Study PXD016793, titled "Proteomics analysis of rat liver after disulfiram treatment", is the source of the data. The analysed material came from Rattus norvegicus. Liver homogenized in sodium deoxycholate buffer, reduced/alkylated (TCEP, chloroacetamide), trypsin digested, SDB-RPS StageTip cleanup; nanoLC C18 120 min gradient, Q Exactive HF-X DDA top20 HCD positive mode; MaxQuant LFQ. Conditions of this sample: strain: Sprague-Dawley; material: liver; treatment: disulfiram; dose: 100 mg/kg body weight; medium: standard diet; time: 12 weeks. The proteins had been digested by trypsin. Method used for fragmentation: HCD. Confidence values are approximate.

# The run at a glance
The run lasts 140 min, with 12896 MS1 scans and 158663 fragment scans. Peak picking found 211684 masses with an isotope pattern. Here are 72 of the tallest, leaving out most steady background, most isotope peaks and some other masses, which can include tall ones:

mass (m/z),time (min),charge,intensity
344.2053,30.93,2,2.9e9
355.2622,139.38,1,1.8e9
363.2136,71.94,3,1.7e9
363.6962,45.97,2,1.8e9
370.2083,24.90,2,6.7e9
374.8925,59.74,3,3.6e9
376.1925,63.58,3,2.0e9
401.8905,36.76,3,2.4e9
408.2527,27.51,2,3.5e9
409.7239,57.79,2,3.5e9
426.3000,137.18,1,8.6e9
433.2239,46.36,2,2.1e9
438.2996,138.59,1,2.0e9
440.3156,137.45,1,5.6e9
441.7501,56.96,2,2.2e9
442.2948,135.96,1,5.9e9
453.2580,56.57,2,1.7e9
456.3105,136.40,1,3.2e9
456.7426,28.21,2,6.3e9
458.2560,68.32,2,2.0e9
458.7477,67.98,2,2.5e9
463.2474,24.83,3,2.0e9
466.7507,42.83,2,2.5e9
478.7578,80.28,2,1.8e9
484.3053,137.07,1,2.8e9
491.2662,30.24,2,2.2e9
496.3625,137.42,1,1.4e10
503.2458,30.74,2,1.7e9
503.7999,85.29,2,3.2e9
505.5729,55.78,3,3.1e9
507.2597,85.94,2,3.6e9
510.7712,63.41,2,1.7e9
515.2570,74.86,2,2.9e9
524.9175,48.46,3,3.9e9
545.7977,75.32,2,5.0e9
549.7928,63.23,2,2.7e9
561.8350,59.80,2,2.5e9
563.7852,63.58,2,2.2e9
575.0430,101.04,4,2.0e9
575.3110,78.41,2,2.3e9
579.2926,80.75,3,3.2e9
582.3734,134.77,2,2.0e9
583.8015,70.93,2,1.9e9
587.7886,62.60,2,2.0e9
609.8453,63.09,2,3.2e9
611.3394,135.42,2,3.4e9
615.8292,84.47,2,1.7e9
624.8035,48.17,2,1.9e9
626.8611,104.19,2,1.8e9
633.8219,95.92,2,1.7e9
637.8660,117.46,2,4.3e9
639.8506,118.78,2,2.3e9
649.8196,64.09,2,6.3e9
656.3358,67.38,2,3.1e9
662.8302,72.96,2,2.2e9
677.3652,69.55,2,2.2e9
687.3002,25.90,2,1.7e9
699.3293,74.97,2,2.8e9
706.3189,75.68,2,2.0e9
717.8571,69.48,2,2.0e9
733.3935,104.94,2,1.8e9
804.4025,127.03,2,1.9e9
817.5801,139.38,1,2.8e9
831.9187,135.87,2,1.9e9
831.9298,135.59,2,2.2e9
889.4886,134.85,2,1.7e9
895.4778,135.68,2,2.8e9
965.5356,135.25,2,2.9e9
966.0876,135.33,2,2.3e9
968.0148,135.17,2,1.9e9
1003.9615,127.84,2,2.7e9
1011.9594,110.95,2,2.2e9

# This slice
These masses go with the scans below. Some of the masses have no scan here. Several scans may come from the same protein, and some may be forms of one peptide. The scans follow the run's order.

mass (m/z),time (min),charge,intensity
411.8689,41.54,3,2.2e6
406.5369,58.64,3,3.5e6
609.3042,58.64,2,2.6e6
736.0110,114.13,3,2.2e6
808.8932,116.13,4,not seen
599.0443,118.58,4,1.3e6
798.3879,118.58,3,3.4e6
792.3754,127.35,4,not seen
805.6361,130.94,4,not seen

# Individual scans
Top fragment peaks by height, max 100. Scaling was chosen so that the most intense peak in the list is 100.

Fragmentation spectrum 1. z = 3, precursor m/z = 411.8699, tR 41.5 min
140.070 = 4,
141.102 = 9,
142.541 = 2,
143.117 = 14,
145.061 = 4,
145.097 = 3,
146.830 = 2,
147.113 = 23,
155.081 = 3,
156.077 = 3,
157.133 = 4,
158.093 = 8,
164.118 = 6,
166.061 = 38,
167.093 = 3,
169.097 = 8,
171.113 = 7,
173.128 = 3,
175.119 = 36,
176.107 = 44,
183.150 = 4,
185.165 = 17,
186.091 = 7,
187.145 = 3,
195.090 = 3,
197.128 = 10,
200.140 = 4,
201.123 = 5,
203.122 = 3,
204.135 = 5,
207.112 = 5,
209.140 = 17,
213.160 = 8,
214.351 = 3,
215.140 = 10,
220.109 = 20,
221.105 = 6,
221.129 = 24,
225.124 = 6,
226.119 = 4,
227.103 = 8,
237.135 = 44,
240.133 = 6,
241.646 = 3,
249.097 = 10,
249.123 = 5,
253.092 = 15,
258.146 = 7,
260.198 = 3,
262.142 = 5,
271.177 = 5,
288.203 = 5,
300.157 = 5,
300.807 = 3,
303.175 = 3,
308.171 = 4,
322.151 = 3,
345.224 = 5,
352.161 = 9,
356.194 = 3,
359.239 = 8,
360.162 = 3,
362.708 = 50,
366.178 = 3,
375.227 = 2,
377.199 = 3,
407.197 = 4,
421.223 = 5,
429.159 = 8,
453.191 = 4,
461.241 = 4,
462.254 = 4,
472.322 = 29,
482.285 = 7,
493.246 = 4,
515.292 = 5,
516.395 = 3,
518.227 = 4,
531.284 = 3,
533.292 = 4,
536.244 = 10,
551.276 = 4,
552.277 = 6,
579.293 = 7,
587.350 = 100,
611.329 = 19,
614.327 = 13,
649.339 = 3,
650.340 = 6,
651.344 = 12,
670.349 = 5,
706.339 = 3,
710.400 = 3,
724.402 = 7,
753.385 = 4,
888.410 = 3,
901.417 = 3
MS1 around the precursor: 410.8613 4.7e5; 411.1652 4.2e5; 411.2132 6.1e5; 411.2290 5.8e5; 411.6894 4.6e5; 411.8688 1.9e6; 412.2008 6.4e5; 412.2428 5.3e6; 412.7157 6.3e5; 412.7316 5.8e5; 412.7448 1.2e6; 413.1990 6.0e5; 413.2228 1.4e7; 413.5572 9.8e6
Matched peaks:
ion	m/z
a2	221.129
y1	147.113
y5-H2O++	258.146
b2	249.123
y5-H2O	515.292
y6	670.349
y2	262.142
y5	533.292
y7-CH4SO	753.385
y9++	493.246
y9-CH4SO++	461.241
y4	462.254
y8	888.410
y3	375.227
Candidate: FTPAM(ox)HASLDK 85%
Source protein: Hemoglobin subunit alpha-1/2 (Hba1, P01946) (or a close relative)

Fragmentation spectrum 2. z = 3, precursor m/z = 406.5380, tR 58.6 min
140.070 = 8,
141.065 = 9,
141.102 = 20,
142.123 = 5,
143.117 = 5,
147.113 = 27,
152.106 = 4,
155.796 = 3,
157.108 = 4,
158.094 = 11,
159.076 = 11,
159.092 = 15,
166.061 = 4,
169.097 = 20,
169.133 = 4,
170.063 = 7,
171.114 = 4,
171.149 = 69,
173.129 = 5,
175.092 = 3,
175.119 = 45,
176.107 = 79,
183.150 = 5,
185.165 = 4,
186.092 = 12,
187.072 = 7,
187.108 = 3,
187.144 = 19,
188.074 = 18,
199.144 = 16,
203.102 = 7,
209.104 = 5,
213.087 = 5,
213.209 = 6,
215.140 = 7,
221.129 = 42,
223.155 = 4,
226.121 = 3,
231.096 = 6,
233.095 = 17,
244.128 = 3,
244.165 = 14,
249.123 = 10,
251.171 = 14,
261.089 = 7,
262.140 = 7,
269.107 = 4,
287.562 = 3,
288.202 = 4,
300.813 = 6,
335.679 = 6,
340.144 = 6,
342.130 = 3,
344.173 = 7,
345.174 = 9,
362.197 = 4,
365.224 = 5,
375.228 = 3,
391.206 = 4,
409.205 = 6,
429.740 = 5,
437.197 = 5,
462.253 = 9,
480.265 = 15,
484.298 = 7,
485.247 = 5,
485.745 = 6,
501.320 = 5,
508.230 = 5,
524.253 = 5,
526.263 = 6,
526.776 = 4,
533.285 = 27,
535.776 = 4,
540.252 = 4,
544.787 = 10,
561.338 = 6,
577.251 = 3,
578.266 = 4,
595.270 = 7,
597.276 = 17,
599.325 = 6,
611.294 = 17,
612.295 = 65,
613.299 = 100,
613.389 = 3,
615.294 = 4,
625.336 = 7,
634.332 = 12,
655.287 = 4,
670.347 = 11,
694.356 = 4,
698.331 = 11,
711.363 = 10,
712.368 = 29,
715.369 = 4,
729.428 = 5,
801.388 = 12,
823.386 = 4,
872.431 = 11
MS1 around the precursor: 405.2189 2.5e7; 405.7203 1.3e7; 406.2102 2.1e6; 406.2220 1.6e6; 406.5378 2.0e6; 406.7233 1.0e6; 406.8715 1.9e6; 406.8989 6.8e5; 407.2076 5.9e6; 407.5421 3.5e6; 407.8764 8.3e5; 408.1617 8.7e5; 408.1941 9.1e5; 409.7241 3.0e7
Relative to scan 1, the neutral mass is about 16.00 Da lighter. Recurring here: that scan's b2, y1, y2, y3, y4, y5 and y6. Moved by the same mass, divided by the ion's charge: that scan's y8 to 872.431, y9++ to 485.247.
Matched peaks:
ion	m/z
a2	221.129
y1	147.113
y5	533.285
y7	801.388
y8	872.431
y6	670.347
b2	249.123
y4	462.253
y2	262.140
y6++	335.679
y9++	485.247
y10++	535.776
y2-H2O	244.128
y3	375.228
Candidate: FTPAMHASLDK 99%
Source protein: Hemoglobin subunit alpha-1/2 (Hba1, P01946) (or a close relative)

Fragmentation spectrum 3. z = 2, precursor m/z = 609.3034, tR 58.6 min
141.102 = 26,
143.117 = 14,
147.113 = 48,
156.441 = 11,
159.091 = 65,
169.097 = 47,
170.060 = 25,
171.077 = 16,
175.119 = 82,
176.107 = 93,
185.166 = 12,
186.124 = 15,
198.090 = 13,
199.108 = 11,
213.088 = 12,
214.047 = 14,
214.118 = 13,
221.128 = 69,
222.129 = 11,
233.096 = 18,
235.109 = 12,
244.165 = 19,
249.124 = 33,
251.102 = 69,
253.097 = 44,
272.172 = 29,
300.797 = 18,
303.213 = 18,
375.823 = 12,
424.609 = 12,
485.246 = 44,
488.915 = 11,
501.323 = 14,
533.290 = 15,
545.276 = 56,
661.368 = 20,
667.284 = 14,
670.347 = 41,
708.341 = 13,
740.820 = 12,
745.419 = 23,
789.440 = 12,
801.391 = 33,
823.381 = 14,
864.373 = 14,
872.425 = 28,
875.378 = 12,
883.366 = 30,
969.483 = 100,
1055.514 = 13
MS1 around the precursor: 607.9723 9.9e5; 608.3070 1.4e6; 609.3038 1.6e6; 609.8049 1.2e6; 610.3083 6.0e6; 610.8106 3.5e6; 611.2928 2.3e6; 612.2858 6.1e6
The same neutral mass as scan 2, at another charge and at about the same time. Shared peaks include that scan's b2, y1, y5, y6, y7, y8 and y9++.
Matched peaks:
ion	m/z
y9	969.483
a2	221.128
y1	147.113
y9++	485.246
y6	670.347
y7	801.391
b2	249.124
y8	872.425
y5	533.290
Candidate: FTPAMHASLDK 99%
Source protein: Hemoglobin subunit alpha-1/2 (Hba1, P01946) (or a close relative)

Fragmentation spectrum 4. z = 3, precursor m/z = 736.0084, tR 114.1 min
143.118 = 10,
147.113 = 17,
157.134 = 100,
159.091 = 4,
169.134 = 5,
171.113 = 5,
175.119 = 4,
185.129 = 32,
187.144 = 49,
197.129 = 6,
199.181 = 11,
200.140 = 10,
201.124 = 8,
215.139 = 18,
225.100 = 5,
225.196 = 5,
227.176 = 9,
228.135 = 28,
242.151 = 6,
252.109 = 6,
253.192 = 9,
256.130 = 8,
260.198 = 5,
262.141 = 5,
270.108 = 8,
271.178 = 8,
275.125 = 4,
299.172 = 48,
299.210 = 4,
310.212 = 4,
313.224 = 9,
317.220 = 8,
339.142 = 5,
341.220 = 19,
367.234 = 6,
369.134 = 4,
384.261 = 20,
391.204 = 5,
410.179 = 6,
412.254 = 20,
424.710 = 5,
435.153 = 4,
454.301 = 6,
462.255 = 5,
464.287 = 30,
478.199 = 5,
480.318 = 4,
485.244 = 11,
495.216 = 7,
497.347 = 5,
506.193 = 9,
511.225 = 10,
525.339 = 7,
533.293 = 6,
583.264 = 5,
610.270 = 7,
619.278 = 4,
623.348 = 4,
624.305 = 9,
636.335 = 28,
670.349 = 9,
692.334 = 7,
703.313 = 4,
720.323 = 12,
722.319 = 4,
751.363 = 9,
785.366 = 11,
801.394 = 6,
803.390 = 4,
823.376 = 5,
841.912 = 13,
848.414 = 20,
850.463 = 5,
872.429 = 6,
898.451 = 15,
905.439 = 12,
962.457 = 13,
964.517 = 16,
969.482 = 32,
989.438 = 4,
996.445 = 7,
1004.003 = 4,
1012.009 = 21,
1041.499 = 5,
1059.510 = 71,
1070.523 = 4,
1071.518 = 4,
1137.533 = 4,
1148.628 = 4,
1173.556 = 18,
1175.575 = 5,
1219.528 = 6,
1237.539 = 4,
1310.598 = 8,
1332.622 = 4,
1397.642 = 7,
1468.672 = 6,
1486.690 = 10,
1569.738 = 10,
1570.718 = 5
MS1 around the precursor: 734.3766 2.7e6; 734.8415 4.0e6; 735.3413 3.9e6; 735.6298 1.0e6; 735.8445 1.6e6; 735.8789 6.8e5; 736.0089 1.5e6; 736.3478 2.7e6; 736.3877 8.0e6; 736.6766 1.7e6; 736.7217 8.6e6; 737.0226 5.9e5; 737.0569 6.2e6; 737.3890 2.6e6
Relative to scan 3, this peptide measures about 988.41 Da heavier. The peaks in common include that scan's y1, y5, y6, y7, y8, y9 and y9++. Shifted by that mass: that scan's b2 to 1237.539 (b11 here).
Matched peaks:
ion	m/z
a2	187.144
y9	969.482
b2	215.139
y1	147.113
b6	720.323
y9++	485.244
y14	1486.690
y6	670.349
AC(cam)HH internal	506.193
PGD internal	270.108
a6	692.334
y18++	996.445
b9++	495.216
b11-H2O++	610.270
y5	533.293
b11-H2O	1219.528
y8	872.429
y14-H2O	1468.672
y7	801.394
b2-H2O	197.129
y4	462.255
y2	262.141
b5	583.264
b13++	703.313
y10 isotope	1071.518
y10	1070.523
AC(cam)H internal	369.134
C(cam)HH internal	435.153
b11	1237.539
y12	1332.622
b11++	619.278
Candidate: TLAC(cam)HHPGDFTPAMHASLDK 99%
Source protein: Hemoglobin subunit alpha-1/2 (Hba1, P01946) (or a close relative)

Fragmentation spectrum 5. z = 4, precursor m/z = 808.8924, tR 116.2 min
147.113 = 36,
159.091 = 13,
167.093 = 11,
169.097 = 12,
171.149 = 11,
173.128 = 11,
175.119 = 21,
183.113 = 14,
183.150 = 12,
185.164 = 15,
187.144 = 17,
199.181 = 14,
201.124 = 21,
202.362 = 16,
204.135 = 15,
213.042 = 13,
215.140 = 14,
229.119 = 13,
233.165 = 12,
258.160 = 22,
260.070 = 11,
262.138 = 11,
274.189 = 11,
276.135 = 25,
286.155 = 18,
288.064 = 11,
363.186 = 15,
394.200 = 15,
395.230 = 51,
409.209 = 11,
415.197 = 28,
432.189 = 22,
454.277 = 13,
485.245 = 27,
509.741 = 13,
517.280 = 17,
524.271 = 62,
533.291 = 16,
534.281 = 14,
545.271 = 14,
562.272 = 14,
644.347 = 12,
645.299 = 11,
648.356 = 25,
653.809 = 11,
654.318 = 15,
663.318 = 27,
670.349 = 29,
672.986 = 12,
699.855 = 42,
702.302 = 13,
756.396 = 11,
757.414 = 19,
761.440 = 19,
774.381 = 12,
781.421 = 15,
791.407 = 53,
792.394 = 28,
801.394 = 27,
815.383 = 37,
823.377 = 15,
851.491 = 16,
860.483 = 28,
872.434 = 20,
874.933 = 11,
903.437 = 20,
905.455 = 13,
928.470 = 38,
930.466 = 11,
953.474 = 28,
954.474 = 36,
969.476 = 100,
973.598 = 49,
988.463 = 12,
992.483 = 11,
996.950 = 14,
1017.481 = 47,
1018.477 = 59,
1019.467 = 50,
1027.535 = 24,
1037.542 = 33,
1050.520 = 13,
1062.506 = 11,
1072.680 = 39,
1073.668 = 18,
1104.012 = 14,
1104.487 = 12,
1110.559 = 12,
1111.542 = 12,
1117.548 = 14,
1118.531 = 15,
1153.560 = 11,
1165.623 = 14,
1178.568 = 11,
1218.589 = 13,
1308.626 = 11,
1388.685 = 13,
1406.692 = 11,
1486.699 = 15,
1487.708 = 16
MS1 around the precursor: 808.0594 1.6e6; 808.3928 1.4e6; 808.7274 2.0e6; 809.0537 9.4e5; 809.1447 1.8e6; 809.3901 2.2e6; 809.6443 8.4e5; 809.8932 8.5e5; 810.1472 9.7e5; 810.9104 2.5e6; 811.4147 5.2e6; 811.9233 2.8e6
Matched peaks:
ion	m/z
y9	969.476
b7	928.470
b6	815.383
y1	147.113
y6	670.349
y7	801.394
y9++	485.245
b8	1027.535
y8	872.434
y14 isotope	1487.708
y5	533.291
y14	1486.699
b5	702.302
b9-H2O	1110.559
a2	233.165
y2	262.138
Candidate: FLSH(cam)C(cam)LLVTLAC(cam)HHPGDFTPAMHASLDK 25%; else (cam)-FLSHC(cam)LLVTLAC(cam)HHPGDFTPAMHASLDK 15%
Source protein: Hemoglobin subunit alpha-1/2 (Hba1, P01946) (or a close relative), if the peptide is right

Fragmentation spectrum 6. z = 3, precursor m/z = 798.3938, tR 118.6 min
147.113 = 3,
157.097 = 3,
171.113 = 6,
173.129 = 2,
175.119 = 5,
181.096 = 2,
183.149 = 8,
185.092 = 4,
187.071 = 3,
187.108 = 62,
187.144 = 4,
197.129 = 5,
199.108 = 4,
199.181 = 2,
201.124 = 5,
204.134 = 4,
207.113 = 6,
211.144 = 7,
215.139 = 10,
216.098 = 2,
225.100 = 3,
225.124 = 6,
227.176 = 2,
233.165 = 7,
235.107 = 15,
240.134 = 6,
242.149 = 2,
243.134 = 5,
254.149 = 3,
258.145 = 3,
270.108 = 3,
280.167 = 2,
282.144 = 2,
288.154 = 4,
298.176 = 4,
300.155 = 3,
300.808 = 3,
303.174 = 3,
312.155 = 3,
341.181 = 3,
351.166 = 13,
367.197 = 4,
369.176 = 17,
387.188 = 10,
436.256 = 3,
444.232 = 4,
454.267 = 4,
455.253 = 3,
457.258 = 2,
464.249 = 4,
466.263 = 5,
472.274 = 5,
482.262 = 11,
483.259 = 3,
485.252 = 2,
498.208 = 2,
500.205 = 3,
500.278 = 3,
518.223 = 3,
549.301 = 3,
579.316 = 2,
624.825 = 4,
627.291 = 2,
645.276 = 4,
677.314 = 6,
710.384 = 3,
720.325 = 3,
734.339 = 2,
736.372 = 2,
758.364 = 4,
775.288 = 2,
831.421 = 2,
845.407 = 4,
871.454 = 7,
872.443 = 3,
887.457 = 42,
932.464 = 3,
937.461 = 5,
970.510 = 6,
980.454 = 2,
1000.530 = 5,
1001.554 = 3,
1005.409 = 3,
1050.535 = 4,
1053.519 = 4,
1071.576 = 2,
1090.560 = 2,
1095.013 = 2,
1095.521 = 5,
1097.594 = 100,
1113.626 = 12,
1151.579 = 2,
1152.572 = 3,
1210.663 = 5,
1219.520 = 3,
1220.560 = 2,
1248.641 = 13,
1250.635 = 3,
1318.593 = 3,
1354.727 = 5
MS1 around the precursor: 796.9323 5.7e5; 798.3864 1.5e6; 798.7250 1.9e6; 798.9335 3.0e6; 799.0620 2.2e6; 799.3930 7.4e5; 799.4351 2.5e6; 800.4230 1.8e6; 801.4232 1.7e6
Matched peaks:
ion	m/z
y2	187.108
b7	871.454
a2	233.165
b8	970.510
b4++	243.134
b19-H2O++ isotope	1095.521
b6	758.364
y3	288.154
b18++	1053.519
b5	645.276
b14++	845.407
b20++	1152.572
b9	1071.576
b4	485.252
a4	457.258
b19-H2O++	1095.013
Candidate: FLSHC(cam)LLVTLAC(cam)HHPGDFTPA 98%
Source protein: Hemoglobin subunit alpha-1/2 (Hba1, P01946) (or a close relative)

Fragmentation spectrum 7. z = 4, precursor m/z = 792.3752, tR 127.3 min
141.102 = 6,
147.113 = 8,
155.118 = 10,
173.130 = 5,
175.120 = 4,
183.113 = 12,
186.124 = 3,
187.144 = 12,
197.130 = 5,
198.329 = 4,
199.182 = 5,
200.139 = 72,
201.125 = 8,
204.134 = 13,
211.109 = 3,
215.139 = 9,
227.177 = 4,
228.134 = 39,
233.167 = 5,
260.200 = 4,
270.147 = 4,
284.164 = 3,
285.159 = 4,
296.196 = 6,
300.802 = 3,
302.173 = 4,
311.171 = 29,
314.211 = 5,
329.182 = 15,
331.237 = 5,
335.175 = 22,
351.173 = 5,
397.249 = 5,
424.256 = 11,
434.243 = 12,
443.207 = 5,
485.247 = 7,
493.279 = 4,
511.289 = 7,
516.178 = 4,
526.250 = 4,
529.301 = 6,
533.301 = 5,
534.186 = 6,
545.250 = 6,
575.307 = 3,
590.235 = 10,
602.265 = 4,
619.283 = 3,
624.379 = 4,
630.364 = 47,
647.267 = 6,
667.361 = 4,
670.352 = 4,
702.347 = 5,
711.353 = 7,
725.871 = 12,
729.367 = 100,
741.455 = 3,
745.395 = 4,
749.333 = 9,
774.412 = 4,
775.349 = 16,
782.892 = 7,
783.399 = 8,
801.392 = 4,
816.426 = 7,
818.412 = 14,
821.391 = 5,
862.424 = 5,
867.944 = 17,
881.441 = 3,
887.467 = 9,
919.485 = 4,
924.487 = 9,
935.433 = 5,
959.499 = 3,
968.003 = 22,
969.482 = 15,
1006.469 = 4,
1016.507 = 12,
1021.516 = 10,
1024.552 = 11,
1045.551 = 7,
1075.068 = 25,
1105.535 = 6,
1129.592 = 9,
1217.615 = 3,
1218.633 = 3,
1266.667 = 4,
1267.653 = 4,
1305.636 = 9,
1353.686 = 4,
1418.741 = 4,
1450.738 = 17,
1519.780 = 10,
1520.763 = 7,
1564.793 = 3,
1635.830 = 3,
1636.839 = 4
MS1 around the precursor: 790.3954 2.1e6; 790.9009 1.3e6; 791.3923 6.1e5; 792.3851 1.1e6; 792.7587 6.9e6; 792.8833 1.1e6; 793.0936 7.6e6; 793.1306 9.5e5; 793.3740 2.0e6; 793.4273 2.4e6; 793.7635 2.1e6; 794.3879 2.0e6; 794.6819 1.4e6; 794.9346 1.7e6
Matched peaks:
ion	m/z
y9	969.482
b6	749.333
y1	147.113
b4	485.247
b7	862.424
a2	233.167
y5	533.301
y7	801.392
y6	670.352
y11	1217.615
Candidate: FLSHC(triox)LLVTLAC(cam)HHPGDFTPAMHASLDK 35%
Source protein: Hemoglobin subunit alpha-1/2 (Hba1, P01946) (or a close relative), if the peptide is right

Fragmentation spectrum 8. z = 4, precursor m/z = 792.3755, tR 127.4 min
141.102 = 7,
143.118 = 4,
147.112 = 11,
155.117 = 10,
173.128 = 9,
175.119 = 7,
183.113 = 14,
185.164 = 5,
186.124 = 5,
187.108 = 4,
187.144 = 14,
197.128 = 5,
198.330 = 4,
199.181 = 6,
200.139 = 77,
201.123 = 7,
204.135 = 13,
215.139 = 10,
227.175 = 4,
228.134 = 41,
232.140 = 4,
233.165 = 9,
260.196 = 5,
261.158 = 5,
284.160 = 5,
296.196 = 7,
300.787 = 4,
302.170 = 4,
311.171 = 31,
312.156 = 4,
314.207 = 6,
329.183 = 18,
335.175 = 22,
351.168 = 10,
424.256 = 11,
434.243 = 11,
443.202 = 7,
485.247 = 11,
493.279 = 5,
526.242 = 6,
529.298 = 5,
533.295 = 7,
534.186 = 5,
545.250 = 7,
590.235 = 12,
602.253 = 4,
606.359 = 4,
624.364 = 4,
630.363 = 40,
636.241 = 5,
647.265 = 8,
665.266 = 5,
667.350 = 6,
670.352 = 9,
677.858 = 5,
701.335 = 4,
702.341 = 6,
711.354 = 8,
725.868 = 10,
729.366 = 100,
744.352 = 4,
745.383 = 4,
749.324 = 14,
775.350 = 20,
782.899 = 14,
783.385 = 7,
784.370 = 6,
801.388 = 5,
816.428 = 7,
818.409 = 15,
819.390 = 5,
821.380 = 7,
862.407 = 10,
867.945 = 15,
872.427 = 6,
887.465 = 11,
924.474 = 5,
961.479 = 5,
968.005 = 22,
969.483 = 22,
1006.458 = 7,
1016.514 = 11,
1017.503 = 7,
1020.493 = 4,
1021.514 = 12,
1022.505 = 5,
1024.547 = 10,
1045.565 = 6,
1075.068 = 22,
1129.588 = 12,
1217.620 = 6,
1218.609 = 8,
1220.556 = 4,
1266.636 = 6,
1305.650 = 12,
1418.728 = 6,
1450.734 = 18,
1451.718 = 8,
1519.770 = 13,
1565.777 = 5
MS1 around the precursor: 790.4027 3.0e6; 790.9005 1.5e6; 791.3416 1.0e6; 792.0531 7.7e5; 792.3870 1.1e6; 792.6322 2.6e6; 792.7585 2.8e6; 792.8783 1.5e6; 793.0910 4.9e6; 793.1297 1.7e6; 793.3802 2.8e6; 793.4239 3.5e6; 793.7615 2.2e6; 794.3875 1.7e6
Matched peaks:
ion	m/z
y9	969.483
b6	749.324
b4	485.247
y1	147.112
b7	862.407
a2	233.165
y6	670.352
y7-H2O	783.385
y5	533.295
y7-NH3	784.370
y8	872.427
b8	961.479
y7	801.388
b5	636.241
b2	261.158
Candidate: FLSHC(triox)LLVTLAC(cam)HHPGDFTPAMHASLDK 35%
Source protein: Hemoglobin subunit alpha-1/2 (Hba1, P01946) (or a close relative), if the peptide is right

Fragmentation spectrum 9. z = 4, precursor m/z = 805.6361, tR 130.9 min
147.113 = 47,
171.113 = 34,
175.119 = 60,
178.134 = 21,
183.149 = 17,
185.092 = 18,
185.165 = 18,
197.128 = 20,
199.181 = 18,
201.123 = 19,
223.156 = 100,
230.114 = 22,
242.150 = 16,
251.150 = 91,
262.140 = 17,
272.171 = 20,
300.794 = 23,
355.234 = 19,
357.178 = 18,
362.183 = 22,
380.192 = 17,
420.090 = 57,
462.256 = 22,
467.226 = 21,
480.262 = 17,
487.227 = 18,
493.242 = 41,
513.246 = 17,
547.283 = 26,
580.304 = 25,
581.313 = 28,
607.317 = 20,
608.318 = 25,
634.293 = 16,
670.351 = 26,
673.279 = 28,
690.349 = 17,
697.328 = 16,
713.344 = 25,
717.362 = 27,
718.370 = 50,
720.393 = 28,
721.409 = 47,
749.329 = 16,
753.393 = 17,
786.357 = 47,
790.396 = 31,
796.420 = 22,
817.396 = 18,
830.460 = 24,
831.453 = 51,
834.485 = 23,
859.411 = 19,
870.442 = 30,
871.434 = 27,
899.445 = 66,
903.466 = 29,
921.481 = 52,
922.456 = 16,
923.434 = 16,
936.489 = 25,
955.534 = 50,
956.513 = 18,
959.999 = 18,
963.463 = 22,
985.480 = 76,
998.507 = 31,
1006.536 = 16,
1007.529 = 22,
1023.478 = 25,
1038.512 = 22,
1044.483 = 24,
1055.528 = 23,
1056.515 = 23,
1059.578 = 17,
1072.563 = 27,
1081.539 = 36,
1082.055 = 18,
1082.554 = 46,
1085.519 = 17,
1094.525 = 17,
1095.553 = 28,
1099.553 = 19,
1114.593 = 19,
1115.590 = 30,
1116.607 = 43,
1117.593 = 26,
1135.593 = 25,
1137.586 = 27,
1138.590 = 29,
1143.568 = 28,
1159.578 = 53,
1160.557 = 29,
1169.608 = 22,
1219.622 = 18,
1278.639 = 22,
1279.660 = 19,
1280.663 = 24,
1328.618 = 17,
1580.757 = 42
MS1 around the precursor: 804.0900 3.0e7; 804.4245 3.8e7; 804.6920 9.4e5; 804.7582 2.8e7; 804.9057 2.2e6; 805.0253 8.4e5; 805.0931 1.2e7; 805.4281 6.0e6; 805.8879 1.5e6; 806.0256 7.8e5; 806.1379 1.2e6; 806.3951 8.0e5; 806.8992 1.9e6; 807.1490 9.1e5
Relative to scan 1, the neutral mass is about 1985.93 Da heavier. Recurring here: that scan's y1, y2, y4, y6 and y9++.
Matched peaks:
ion	m/z
y9	985.480
b7	899.445
y9-CH4SO	921.481
y1	147.113
b6	786.357
b13	1580.757
y9++	493.242
b9-H2O	1081.539
b8	998.507
b5	673.279
y6	670.351
b12-H2O++	713.344
y4	462.256
b14++	859.411
b9	1099.553
y7	817.396
y2	262.140
b4	513.246
y7-CH4SO	753.393
Candidate: (fo)-FLSHC(cam)LLVTLAC(cam)HHPGDFTPAM(ox)HASLDK 60%; else FLS(fo)HC(cam)LLVTLAC(cam)HHPGDFTPAM(ox)HASLDK 25%
Source protein: Hemoglobin subunit alpha-1/2 (Hba1, P01946) (or a close relative)

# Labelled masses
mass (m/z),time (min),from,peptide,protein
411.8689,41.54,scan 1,FTPAM(ox)HASLDK,Hba1 (or a close relative)
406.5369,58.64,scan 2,FTPAMHASLDK,Hba1 (or a close relative)
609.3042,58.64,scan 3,FTPAMHASLDK,Hba1 (or a close relative)
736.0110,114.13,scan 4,TLAC(cam)HHPGDFTPAMHASLDK,Hba1 (or a close relative)
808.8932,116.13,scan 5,FLSH(cam)C(cam)LLVTLAC(cam)HHPGDFTPAMHASLDK (only a guess),"Hba1 (or a close relative), if the peptide is right"
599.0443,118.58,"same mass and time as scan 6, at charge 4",FLSHC(cam)LLVTLAC(cam)HHPGDFTPA,Hba1 (or a close relative)
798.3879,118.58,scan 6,FLSHC(cam)LLVTLAC(cam)HHPGDFTPA,Hba1 (or a close relative)
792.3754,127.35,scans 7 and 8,FLSHC(triox)LLVTLAC(cam)HHPGDFTPAMHASLDK (only a guess),"Hba1 (or a close relative), if the peptide is right"
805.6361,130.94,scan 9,(fo)-FLSHC(cam)LLVTLAC(cam)HHPGDFTPAM(ox)HASLDK (site uncertain),Hba1 (or a close relative)

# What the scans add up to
- Scans 1, 2, 3, 4, 6 and 9: 4 peptides of Hemoglobin subunit alpha-1/2 (Hba1, P01946). These scans cover residues 101-128 of its 142 residues. Scans 5, 7 and 8 may belong here too.